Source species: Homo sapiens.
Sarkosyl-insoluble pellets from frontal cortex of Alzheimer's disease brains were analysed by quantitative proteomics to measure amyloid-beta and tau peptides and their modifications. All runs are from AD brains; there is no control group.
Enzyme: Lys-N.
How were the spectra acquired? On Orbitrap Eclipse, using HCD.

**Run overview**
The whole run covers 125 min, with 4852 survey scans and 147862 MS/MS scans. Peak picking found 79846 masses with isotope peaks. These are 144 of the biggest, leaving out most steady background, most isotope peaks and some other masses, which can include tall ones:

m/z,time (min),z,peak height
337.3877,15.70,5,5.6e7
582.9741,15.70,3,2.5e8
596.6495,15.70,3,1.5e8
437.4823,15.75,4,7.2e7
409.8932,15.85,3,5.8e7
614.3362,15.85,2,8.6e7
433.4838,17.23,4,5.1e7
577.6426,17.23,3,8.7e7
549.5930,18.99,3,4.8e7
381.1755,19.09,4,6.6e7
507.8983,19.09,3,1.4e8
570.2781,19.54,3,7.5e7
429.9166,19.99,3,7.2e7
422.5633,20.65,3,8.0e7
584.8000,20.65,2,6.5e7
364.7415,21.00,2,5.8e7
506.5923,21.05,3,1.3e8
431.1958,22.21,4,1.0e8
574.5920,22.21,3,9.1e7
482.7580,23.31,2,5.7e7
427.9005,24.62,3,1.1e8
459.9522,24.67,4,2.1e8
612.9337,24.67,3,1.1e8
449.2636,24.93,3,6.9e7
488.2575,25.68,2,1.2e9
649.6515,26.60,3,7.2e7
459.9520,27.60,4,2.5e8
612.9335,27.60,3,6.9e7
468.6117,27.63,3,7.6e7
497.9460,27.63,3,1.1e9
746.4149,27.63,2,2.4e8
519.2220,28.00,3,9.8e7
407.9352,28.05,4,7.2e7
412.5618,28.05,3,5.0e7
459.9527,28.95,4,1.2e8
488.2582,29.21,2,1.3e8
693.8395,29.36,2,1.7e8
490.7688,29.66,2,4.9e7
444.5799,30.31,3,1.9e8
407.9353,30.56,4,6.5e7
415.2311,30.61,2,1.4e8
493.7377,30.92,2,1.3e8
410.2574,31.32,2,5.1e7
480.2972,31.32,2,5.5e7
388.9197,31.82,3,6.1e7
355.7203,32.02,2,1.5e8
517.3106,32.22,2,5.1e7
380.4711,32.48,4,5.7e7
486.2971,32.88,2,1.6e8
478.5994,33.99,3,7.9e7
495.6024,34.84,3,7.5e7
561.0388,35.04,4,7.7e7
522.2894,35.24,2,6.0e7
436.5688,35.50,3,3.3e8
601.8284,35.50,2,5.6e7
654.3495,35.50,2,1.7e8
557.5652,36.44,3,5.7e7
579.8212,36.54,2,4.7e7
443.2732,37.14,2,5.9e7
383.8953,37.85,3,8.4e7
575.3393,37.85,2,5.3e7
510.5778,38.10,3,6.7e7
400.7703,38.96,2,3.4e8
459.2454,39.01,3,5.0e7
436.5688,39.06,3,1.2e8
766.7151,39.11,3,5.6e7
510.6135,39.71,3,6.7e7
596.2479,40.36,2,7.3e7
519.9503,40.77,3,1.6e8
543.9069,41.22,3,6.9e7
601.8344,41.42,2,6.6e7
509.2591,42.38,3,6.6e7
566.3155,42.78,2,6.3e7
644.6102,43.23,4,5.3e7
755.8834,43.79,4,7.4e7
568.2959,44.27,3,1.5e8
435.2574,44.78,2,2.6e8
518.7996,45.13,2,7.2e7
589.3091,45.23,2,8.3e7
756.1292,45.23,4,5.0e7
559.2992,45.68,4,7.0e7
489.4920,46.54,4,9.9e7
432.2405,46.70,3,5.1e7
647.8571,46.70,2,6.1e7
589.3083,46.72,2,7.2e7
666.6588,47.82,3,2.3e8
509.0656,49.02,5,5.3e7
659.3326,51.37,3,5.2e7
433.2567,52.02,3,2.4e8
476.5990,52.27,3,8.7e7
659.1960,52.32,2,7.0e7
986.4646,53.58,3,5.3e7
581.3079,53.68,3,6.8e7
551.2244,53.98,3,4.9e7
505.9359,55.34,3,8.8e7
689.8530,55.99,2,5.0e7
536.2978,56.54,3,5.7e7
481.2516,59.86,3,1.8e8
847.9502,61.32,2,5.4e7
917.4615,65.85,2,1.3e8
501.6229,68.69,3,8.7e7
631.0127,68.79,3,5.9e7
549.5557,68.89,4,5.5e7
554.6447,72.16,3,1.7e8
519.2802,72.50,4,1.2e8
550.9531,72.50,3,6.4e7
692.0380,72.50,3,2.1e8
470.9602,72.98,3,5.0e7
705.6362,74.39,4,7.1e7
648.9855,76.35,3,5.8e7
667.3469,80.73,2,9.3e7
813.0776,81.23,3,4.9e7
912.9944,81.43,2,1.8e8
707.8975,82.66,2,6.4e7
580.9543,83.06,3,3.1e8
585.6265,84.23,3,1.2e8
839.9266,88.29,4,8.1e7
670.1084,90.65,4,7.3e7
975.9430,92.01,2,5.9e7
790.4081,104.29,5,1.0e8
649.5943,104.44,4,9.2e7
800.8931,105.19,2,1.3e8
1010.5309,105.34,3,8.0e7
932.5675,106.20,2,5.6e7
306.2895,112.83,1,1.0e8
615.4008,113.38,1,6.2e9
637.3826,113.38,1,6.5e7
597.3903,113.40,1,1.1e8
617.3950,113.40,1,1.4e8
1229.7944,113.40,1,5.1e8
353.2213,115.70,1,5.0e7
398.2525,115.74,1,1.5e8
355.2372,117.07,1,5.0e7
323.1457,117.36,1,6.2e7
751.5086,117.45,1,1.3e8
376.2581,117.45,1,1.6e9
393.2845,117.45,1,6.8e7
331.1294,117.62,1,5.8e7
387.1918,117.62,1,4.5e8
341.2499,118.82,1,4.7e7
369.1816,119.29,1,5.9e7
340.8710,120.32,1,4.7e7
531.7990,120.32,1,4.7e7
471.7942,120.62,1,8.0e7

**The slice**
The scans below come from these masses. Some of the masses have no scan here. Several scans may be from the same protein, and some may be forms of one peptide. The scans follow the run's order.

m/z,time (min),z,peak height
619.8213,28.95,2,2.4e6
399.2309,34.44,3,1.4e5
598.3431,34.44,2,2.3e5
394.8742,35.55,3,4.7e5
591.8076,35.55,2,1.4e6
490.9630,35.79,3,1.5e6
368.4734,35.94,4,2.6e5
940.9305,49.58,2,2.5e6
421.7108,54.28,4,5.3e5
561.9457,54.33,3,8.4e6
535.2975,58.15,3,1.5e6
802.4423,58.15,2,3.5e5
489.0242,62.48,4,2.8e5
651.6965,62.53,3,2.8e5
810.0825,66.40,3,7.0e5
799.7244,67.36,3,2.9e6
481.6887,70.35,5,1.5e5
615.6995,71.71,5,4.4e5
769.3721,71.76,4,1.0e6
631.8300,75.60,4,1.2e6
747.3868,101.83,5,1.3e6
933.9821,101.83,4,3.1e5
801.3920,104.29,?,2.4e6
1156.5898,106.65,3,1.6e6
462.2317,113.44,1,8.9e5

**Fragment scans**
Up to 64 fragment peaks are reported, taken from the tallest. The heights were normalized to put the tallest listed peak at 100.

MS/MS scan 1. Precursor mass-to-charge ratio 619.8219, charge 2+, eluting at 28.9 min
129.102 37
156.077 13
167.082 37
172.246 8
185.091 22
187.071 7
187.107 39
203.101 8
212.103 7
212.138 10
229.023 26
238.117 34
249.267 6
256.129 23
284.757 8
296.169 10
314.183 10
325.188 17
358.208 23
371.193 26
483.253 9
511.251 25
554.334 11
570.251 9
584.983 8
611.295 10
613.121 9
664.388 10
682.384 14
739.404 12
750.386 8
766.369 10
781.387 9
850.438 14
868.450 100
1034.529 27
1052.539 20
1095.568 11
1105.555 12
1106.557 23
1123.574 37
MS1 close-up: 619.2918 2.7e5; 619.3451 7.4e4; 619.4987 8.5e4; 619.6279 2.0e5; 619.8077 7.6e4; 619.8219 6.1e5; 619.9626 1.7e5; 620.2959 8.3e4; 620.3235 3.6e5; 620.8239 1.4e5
Best match: KTQPVQGEPSAP, 99%
From: Neural cell adhesion molecule 1 (NCAM1, P13591)
Fragment matches: 868.45 = b8; 187.11 = y2; 1123.57 = b11; 167.08 = int PS-H2O; 1034.53 = b10-H2O; 371.19 = y4; 511.25 = int PVQGE; 256.13 = y3-H2O; 358.21 = b3; 1106.56 = b11-NH3; 185.09 = int PS; 1052.54 = b10; 325.19 = int QPV; 850.44 = b8-H2O; 682.38 = b6; 1105.56 = b11-H2O; 739.40 = b7; 554.33 = b5; 212.14 = b2-H2O; 664.39 = b6-H2O; 766.37 = y8-H2O; 483.25 = b9++; 187.07 = int GE

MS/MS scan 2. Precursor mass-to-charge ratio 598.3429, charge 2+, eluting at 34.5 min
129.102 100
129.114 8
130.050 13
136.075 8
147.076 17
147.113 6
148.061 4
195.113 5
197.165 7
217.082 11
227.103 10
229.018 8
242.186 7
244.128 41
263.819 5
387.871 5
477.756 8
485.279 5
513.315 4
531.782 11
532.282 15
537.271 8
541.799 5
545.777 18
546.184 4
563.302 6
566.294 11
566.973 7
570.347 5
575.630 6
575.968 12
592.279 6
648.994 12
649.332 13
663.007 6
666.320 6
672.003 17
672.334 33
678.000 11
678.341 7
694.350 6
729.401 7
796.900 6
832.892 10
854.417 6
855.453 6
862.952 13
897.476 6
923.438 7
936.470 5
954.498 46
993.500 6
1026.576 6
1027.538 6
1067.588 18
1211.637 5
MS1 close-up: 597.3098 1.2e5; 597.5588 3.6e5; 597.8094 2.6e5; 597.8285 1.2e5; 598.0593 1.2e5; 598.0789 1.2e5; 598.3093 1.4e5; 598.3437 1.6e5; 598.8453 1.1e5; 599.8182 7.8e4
Best match: KLGPTEGRPQL, 90%
From: Small ribosomal subunit protein uS12m (MRPS12, O15235)
Fragment matches: 954.50 = y9; 1067.59 = y10; 129.11 = imm. R; 477.76 = y9++; 242.19 = b2; 897.48 = y8; 513.32 = y4

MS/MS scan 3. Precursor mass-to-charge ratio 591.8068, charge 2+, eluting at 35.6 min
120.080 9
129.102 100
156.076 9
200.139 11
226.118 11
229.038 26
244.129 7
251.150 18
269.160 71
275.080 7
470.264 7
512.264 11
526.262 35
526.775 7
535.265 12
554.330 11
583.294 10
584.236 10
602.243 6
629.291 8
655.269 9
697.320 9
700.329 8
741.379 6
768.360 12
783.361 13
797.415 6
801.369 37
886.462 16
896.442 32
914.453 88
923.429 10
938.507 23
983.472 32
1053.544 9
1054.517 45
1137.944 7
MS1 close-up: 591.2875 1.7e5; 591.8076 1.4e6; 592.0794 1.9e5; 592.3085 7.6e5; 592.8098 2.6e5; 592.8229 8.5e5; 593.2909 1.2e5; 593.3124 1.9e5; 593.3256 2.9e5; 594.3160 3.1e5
Best match: KAGEQDATIHL, 99%
From: Neural cell adhesion molecule 1 (NCAM1, P13591)
Fragment matches: 914.45 = b9; 269.16 = y2; 1054.52 = y10; 801.37 = b8; 526.26 = b10++; 896.44 = b9-H2O; 983.47 = y9; 251.15 = y2-H2O; 886.46 = a9; 783.36 = b8-H2O; 554.33 = y5; 200.14 = b2; 583.29 = precursor-NH3++; 629.29 = b6; 700.33 = b7; 797.42 = y7

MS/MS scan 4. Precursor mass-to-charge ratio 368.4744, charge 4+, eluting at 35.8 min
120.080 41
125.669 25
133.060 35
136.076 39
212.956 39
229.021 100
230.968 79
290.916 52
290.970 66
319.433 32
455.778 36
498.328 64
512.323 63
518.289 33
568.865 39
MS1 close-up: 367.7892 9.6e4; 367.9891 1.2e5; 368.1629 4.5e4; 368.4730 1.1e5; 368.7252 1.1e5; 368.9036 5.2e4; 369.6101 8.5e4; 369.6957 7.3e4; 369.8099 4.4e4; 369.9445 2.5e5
Best match: KVARREIGILTTN, 90%
From: Abl interactor 1 (ABI1, Q8IZP0) (or a close relative)
Fragment matches: 512.32 = b9++; 568.87 = b10++; 455.78 = b8++; 133.06 = y1

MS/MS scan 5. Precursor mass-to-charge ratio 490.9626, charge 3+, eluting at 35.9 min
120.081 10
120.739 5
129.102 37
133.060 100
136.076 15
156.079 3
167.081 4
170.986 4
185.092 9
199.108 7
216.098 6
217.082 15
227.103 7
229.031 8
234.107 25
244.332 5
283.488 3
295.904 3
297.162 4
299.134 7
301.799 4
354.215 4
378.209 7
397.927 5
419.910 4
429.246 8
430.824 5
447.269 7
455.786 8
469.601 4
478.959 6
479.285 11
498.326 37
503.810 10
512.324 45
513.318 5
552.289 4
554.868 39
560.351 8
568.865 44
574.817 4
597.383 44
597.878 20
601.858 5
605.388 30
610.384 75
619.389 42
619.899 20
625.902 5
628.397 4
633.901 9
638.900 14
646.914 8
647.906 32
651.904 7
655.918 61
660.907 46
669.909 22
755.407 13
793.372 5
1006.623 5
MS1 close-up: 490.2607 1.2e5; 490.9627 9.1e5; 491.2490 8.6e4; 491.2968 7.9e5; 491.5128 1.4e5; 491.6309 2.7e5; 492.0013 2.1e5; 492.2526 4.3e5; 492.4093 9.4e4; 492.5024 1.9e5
The same neutral mass as scan 4, at another charge and at about the same time. The peaks in common include scan 4's b8++, b9++, b10++ and y1.
Best match: KVARREIGILTTN, 90%
From: Abl interactor 1 (ABI1, Q8IZP0) (or a close relative)
Fragment matches: 133.06 = y1; 610.38 = b11-H2O++; 660.91 = b12-H2O++; 512.32 = b9++; 568.87 = b10++; 619.39 = b11++; 234.11 = y2; 669.91 = b12++; 217.08 = y2-NH3; 503.81 = b9-NH3++; 560.35 = b10-NH3++; 455.79 = b8++; 447.27 = b8-NH3++; 216.10 = y2-H2O; 1006.62 = b9-NH3

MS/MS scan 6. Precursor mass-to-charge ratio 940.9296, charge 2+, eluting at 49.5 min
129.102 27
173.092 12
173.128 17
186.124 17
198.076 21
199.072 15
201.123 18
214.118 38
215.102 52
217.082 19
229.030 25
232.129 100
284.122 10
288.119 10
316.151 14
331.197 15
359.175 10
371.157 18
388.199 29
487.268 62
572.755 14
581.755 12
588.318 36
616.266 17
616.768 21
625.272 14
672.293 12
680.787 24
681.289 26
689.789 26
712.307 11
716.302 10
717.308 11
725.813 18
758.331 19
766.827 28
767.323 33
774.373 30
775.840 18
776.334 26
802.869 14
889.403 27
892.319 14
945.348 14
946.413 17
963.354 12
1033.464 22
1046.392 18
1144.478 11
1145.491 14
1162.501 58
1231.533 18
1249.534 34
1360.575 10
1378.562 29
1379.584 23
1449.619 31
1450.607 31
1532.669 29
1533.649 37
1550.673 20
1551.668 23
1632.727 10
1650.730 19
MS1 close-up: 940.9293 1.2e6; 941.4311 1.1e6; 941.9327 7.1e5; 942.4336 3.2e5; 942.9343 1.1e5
Best match: KC(+57.02)VVTGEDGSESEATVNV, 99%
From: Neural cell adhesion molecule 1 (NCAM1, P13591)
Fragment matches: 232.13 = y2; 487.27 = b4; 1162.50 = b11; 215.10 = y2-NH3; 214.12 = y2-H2O; 1533.65 = b15-NH3; 588.32 = b5; 1249.53 = b12; 767.32 = b15-NH3++; 1449.62 = b14; 774.37 = b7; 1378.56 = b13; 388.20 = b3; 1532.67 = b15-H2O; 766.83 = b15-H2O++; 889.40 = b8; 689.79 = b13++; 681.29 = b13-NH3++; 680.79 = b13-H2O++; 1551.67 = b15 M+1; 1033.46 = b10; 616.77 = b12-NH3++; 1550.67 = b15; 217.08 = int SE; 1231.53 = b12-H2O; 775.84 = b15++; 201.12 = int VT; 173.13 = int VT-CO; 946.41 = b9; 616.27 = b12-H2O++; 199.07 = int SE-H2O; 331.20 = y3; 625.27 = b12++; 1145.49 = b11-NH3; 572.76 = b11-H2O++; 173.09 = int AT; 581.76 = b11++; 1144.48 = b11-H2O; 1632.73 = b16-NH3; 359.18 = int C(+57.02)VV; 716.30 = b14-H2O++; 1360.58 = b13-H2O; 288.12 = int TGE

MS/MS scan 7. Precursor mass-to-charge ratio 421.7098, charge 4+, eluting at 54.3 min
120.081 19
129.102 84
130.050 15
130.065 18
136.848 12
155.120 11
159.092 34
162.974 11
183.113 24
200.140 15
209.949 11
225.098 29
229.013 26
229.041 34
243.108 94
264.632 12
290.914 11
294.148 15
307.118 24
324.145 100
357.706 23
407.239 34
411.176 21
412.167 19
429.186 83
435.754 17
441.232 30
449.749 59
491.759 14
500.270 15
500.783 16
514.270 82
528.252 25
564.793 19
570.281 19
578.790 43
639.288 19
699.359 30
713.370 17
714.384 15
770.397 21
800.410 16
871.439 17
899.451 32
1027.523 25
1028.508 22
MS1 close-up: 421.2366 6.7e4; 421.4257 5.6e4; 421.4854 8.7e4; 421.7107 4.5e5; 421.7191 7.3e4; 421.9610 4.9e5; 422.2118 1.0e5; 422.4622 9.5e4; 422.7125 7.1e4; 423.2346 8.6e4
Best match: KAEWRAVGEEVWHS, 90%
From: Neural cell adhesion molecule 1 (NCAM1, P13591)
Fragment matches: 324.15 = int WH; 243.11 = y2; 429.19 = y3; 514.27 = b9++; 449.75 = b8++; 578.79 = b10++; 159.09 = imm. W; 441.23 = b8-NH3++; 225.10 = y2-H2O; 528.25 = y4; 1027.52 = b9; 183.11 = b2-NH3; 411.18 = y3-H2O; 570.28 = b10-NH3++; 639.29 = y5-H2O; 200.14 = b2; 264.63 = y4++

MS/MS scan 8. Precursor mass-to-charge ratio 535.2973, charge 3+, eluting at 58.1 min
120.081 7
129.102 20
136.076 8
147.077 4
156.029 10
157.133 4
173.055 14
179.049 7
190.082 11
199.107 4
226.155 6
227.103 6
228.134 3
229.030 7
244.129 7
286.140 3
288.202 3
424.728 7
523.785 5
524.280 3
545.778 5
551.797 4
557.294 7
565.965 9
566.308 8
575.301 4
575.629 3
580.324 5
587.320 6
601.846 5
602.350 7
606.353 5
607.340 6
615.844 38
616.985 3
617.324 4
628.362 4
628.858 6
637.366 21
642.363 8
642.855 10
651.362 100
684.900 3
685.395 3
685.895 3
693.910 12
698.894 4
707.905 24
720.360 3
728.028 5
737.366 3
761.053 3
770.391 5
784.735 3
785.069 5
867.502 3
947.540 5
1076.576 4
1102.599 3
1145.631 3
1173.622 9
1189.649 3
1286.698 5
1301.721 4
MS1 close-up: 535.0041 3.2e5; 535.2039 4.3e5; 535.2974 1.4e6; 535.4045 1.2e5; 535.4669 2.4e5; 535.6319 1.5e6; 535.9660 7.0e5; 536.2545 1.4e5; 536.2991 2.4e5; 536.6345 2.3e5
Best match: KPETTYAVRLAALNG, 99%
From: Neural cell adhesion molecule 1 (NCAM1, P13591)
Fragment matches: 651.36 = b12++; 615.84 = b11++; 707.91 = b13++; 173.06 = y2-NH3; 190.08 = y2; 642.86 = b12-NH3++; 642.36 = b12-H2O++; 566.31 = y11-NH3++; 136.08 = imm. Y; 557.29 = b5; 226.16 = b2; 227.10 = int PE; 580.32 = b10++; 523.79 = b9++; 1301.72 = b12; 199.11 = int PE-CO; 698.89 = b13-H2O++; 286.14 = y3-NH3; 867.50 = y9-NH3; 720.36 = b6; 228.13 = int LN

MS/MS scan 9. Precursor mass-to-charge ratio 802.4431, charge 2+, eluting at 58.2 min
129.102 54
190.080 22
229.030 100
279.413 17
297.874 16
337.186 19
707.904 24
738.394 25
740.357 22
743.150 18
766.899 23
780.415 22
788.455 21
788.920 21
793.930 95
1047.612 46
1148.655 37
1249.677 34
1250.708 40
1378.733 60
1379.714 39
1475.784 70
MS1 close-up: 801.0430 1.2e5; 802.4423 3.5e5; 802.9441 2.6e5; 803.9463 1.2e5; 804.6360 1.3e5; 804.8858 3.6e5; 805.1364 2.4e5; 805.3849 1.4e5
Best match: KPETTYAVRLAALNG, 90%
From: Neural cell adhesion molecule 1 (NCAM1, P13591)
Fragment matches: 793.93 = precursor-NH3++; 1475.78 = y14; 1378.73 = y13; 1047.61 = y10; 1148.66 = y11; 1249.68 = y12; 738.39 = y14++; 707.90 = b13++; 190.08 = y2; 337.19 = b3-H2O

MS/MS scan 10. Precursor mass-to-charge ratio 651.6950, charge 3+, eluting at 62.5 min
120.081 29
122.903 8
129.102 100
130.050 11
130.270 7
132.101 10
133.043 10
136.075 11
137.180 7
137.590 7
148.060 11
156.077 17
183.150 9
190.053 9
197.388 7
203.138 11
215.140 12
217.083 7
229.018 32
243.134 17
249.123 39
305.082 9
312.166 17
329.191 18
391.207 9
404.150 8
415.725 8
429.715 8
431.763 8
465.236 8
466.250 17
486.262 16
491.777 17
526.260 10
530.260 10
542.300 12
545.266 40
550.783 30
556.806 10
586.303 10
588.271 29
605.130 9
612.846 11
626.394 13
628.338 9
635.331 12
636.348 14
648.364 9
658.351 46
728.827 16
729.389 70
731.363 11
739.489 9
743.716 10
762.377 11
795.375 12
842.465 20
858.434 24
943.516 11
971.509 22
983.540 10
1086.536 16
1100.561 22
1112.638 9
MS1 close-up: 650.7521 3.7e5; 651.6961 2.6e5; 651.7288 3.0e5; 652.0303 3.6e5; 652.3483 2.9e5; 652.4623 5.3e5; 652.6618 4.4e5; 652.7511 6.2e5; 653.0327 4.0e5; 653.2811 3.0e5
Best match: KRVELLQDELALSEPRG, 99%
From: Protein phosphatase 1 regulatory subunit 21 (PPP1R21, Q6ZMI0)
Fragment matches: 729.39 = y7; 658.35 = y6; 545.27 = y5; 971.51 = y9; 842.47 = y8; 329.19 = y3; 491.78 = b8++; 312.17 = y3-NH3; 1086.54 = y10; 486.26 = y9++; 626.39 = b5; 612.85 = b10++; 648.36 = b11++; 739.49 = b6

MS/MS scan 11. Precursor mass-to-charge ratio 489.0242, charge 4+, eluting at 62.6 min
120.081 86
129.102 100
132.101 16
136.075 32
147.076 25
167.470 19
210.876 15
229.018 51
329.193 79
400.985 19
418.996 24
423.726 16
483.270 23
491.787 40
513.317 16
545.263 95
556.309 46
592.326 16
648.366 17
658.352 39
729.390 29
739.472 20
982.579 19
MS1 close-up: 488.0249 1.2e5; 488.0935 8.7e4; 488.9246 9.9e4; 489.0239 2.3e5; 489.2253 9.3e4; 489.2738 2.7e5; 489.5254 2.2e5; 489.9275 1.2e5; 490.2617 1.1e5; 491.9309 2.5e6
The same neutral mass as scan 10, in a different charge state and at about the same time. Recurring here: scan 10's b6, b8++, b11++, y3, y5, y6 and y7.
Best match: KRVELLQDELALSEPRG, 99%
From: Protein phosphatase 1 regulatory subunit 21 (PPP1R21, Q6ZMI0)
Fragment matches: 545.26 = y5; 329.19 = y3; 556.31 = b9++; 491.79 = b8++; 658.35 = y6; 729.39 = y7; 483.27 = b8-NH3++; 739.47 = b6; 982.58 = b8; 648.37 = b11++; 513.32 = b4

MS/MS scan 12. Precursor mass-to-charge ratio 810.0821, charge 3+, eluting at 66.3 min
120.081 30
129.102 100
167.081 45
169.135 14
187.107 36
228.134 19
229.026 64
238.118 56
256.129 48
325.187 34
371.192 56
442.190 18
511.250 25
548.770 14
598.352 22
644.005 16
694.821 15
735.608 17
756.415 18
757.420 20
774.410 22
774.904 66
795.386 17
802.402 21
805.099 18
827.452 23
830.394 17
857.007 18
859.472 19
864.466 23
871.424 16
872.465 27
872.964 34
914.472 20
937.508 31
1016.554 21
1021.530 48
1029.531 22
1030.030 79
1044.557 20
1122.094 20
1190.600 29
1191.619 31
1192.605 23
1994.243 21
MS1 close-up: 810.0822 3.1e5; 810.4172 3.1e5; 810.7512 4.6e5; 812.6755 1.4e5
Best match: KGLGEISAASEFKTQPVQGEPSAP, 90%
From: Neural cell adhesion molecule 1 (NCAM1, P13591)
Fragment matches: 371.19 = y4; 256.13 = y3-H2O; 187.11 = y2; 872.96 = b17++ M+1; 325.19 = int QPV; 120.08 = imm. F; 1190.60 = b12; 872.47 = b17++; 511.25 = int PVQGE; 827.45 = b9; 598.35 = b6; 774.41 = b15++; 1029.53 = b20++; 228.13 = int GLG; 756.42 = b8

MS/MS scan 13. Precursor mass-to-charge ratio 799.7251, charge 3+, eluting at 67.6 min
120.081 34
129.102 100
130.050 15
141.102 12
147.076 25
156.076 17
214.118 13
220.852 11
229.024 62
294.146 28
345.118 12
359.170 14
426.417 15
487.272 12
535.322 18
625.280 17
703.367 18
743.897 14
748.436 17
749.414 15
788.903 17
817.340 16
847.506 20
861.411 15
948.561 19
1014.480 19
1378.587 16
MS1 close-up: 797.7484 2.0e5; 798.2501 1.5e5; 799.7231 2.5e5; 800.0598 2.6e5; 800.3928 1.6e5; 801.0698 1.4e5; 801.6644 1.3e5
Relative to scan 6, this peptide measures about 516.31 Da heavier. The peaks in common include that scan's b4, b12++ and b13. Shifted by that mass: scan 6's y2 to 748.44 (y6 here), y3 to 847.51 (y7 here).
Best match: KC(+57.02)VVTGEDGSESEATVNVKIFQ, 90%
From: Neural cell adhesion molecule 1 (NCAM1, P13591)
Fragment matches: 120.08 = imm. F; 294.15 = y2; 147.08 = y1; 847.51 = y7; 948.56 = y8; 535.32 = y4; 748.44 = y6; 625.28 = b12++; 1378.59 = b13; 130.05 = y1-NH3; 487.27 = b4

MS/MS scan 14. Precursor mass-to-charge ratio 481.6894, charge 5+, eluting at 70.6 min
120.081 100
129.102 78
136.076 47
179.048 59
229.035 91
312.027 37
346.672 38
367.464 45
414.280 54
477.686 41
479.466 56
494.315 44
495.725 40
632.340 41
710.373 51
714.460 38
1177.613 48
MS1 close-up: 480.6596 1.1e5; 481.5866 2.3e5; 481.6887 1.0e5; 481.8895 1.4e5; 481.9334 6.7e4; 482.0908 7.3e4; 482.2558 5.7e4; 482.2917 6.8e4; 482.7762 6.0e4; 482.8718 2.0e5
Best match: KKDVRFIVLSNNYLQIRGIK, 60%
From: Neural cell adhesion molecule 1 (NCAM1, P13591), if the peptide is right
Fragment matches: 120.08 = imm. F; 129.10 = b2++; 414.28 = y7++; 136.08 = imm. Y; 714.46 = y6

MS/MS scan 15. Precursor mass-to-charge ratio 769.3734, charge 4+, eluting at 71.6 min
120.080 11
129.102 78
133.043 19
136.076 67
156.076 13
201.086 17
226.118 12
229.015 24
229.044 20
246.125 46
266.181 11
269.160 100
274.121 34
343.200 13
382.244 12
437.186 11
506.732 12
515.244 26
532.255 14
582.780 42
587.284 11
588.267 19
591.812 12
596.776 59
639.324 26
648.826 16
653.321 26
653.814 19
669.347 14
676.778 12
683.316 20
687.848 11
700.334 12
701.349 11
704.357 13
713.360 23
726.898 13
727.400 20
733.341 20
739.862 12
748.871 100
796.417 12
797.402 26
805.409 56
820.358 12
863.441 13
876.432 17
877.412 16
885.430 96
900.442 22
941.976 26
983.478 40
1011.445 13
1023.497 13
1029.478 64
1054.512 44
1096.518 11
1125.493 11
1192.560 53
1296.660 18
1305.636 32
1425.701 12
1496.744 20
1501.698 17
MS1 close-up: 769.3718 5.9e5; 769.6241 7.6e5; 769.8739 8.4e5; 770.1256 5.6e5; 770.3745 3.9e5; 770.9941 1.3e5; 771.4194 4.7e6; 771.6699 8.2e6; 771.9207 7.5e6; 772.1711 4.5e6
Against scan 3, the neutral mass is about 1891.87 Da heavier. Shared peaks include scan 3's y2, y7, y9 and y10.
Best match: KVDKNDEAEYIC(+57.02)IAENKAGEQDATIHL, 99%
From: Neural cell adhesion molecule 1 (NCAM1, P13591)
Fragment matches: 269.16 = y2; 748.87 = y14++; 885.43 = y16++; 136.08 = imm. Y; 1029.48 = b9; 596.78 = b10++; 805.41 = y15++; 1192.56 = b10; 246.13 = int IC(+57.02)-CO; 1054.51 = y10; 983.48 = y9; 274.12 = int IC(+57.02); 1305.64 = b11; 941.98 = y17++; 515.24 = b9++; 653.32 = b11++; 797.40 = y7; 713.36 = y13++; 900.44 = b8; 733.34 = b12++; 1496.74 = y14; 588.27 = b10-NH3++; 133.04 = imm. C(cam); 1296.66 = y12; 201.09 = int EA; 876.43 = y16-H2O++; 648.83 = y12++; 669.35 = y6; 1023.50 = y18++; 343.20 = b3; 704.36 = y13-H2O++; 506.73 = b9-NH3++; 591.81 = y11++; 739.86 = y14-H2O++; 796.42 = y15-H2O++; 1425.70 = y13; 382.24 = y3; 437.19 = int YIC(+57.02)

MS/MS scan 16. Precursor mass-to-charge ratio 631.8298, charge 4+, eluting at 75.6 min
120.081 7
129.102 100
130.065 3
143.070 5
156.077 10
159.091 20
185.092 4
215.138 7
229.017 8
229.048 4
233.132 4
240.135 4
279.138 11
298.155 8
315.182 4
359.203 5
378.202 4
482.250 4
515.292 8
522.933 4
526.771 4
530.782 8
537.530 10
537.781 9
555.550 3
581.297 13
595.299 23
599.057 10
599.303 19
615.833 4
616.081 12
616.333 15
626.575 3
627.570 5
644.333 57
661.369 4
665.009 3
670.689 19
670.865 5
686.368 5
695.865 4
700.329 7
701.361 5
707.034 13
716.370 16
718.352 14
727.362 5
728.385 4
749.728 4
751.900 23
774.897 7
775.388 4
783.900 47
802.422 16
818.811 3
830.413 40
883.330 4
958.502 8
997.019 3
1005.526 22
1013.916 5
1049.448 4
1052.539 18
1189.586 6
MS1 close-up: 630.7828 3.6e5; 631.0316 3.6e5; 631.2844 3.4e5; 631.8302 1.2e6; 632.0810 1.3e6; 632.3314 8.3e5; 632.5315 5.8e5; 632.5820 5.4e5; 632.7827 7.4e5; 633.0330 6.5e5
Best match: RALSSEWKPEIRLPSGSDHVM(+15.99)L, 90%
From: Neural cell adhesion molecule 1 (NCAM1, P13591)
Fragment matches: 644.33 = b6; 783.90 = y14++; 830.41 = b7; 751.90 = y14-CH4SO++; 1005.53 = b18++; 159.09 = imm. W; 670.69 = b18+++; 802.42 = a7; 716.37 = b19+++; 279.14 = y2; 958.50 = b8; 515.29 = b5; 215.14 = y2-CH4SO; 774.90 = y14-H2O++; 627.57 = precursor-NH3++++; 670.87 = y12++; 775.39 = y14-NH3++; 522.93 = y14+++; 615.83 = precursor-CH4SO++++; 378.20 = y3; 997.02 = b18-NH3++

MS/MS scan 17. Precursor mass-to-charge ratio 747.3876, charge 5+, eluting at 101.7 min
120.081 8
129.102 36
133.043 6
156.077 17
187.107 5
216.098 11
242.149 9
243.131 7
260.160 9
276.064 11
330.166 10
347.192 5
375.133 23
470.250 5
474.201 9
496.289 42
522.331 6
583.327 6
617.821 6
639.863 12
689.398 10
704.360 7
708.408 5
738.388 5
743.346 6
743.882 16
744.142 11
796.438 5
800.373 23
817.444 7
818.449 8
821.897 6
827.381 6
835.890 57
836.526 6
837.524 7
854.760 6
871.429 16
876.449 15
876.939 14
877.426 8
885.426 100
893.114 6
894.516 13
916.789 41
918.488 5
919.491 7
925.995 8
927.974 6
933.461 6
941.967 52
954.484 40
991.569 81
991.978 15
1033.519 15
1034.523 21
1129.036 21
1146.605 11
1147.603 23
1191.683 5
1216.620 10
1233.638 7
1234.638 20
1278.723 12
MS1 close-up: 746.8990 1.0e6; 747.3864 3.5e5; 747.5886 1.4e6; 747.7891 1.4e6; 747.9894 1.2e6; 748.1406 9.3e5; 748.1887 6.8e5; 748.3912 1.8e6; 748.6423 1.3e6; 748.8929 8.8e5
Best match: KNAPTPQEFREGEDAVIVC(+57.02)DVVSSLPPTIIWKH, 90%
From: Neural cell adhesion molecule 1 (NCAM1, P13591)
Fragment matches: 885.43 = b16++; 991.57 = y8; 835.89 = b15++; 941.97 = b17++; 496.29 = y8++; 375.13 = int VC(+57.02)D; 800.37 = b14++; 1129.04 = b20++; 156.08 = y1; 876.45 = y15++; 894.52 = y7; 1278.72 = y11; 639.86 = y11++; 276.06 = int C(+57.02)D; 689.40 = y12++; 474.20 = int VC(+57.02)DV; 120.08 = imm. F; 926.00 = y16++; 933.46 = b17-NH3++; 522.33 = int PPTII; 583.33 = y4; 827.38 = b15-NH3++; 133.04 = imm. C(cam); 187.11 = int VS; 470.25 = y3; 1191.68 = y10; 708.41 = int PPTIIW; 796.44 = y14++
Likely interfering peptide: KIGEEFLTDLSQL, charge 2, m/z 746.90; its peaks: 260.16 = y2; 347.19 = y3; 704.36 = b6; 817.44 = b7; 918.49 = b8; 1033.52 = b9; 1146.61 = b10; 1233.64 = b11

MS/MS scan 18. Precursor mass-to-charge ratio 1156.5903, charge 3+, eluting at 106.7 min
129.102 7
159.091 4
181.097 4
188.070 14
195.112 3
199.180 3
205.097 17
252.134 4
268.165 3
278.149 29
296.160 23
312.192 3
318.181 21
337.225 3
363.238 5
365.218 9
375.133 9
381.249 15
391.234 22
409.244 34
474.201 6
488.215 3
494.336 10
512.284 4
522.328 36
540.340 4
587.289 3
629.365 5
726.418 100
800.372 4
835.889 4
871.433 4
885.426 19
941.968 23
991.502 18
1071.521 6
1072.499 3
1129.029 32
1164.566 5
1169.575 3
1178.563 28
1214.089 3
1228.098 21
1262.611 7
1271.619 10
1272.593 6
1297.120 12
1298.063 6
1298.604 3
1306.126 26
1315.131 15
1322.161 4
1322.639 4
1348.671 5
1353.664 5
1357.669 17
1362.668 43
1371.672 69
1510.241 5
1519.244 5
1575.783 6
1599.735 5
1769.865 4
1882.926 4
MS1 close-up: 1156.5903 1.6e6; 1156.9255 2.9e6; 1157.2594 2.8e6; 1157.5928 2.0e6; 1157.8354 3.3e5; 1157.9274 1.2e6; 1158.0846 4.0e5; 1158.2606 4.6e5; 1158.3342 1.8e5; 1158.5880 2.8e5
Against scan 17, this peptide measures about 265.15 Da lighter. Shared peaks include scan 17's b14++, b15++, b16++, b17++ and b20++. Moved by the same mass: scan 17's y3 to 205.10 (y1 here), y4 to 318.18 (y2 here), y7 to 629.37 (y5 here), y8 to 726.42 (y6 here).
Best match: KNAPTPQEFREGEDAVIVC(+57.02)DVVSSLPPTIIW, 99%
From: Neural cell adhesion molecule 1 (NCAM1, P13591)
Fragment matches: 726.42 = y6; 1371.67 = b25++; 1362.67 = b25-H2O++; 522.33 = int PPTII; 409.24 = int LPPT; 1129.03 = b20++; 278.15 = int PTP-H2O; 1178.56 = b21++; 1306.13 = b24-H2O++; 296.16 = int PTP; 941.97 = b17++; 1228.10 = b22++; 318.18 = y2; 885.43 = b16++; 991.50 = b18++; 205.10 = y1; 1357.67 = y24-NH3++; 1315.13 = b24++; 1271.62 = b23++; 375.13 = int VC(+57.02)D; 1262.61 = b23-H2O++; 1575.78 = b29++; 474.20 = int VC(+57.02)DV; 1071.52 = b19++; 629.37 = y5; 1599.74 = b14; 1510.24 = b28-H2O++; 1519.24 = b28++; 800.37 = b14++; 512.28 = b5; 159.09 = imm. W; 835.89 = b15++; 1882.93 = b17; 312.19 = int PTI; 195.11 = int PP; 488.22 = int IVC(+57.02)D

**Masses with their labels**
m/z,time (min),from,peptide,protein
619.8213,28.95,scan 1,KTQPVQGEPSAP,NCAM1
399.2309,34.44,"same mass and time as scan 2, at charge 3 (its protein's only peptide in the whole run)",KLGPTEGRPQL,MRPS12 (rests on one peptide)
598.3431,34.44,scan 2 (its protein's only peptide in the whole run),KLGPTEGRPQL,MRPS12 (rests on one peptide)
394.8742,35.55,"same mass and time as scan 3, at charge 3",KAGEQDATIHL,NCAM1
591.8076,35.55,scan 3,KAGEQDATIHL,NCAM1
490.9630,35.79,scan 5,KVARREIGILTTN,ABI1 (or a close relative)
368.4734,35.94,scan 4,KVARREIGILTTN,ABI1 (or a close relative)
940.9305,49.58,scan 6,KC(+57.02)VVTGEDGSESEATVNV,NCAM1
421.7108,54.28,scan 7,KAEWRAVGEEVWHS,NCAM1
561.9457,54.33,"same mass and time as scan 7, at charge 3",KAEWRAVGEEVWHS,NCAM1
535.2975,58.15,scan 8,KPETTYAVRLAALNG,NCAM1
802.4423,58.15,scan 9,KPETTYAVRLAALNG,NCAM1
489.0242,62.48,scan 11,KRVELLQDELALSEPRG,PPP1R21
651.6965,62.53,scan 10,KRVELLQDELALSEPRG,PPP1R21
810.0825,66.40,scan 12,KGLGEISAASEFKTQPVQGEPSAP,NCAM1
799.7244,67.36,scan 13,KC(+57.02)VVTGEDGSESEATVNVKIFQ,NCAM1
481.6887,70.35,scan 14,KKDVRFIVLSNNYLQIRGIK (uncertain),"NCAM1, if the peptide is right"
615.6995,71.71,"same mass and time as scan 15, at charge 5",KVDKNDEAEYIC(+57.02)IAENKAGEQDATIHL,NCAM1
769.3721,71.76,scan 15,KVDKNDEAEYIC(+57.02)IAENKAGEQDATIHL,NCAM1
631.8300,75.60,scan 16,RALSSEWKPEIRLPSGSDHVM(+15.99)L,NCAM1
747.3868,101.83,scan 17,KNAPTPQEFREGEDAVIVC(+57.02)DVVSSLPPTIIWKH,NCAM1
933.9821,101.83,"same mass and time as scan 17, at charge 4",KNAPTPQEFREGEDAVIVC(+57.02)DVVSSLPPTIIWKH,NCAM1
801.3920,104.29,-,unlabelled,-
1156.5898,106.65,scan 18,KNAPTPQEFREGEDAVIVC(+57.02)DVVSSLPPTIIW,NCAM1
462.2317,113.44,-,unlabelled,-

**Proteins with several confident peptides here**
- Scans 1, 3, 6, 7, 8, 9, 12, 13, 15, 16, 17 and 18: 11 peptides of Neural cell adhesion molecule 1 (NCAM1, P13591). These scans cover residues 95-116, 121-153, 276-302, 544-557, 577-615 and 650-671 of its 858 residues. Scan 14 may belong here too.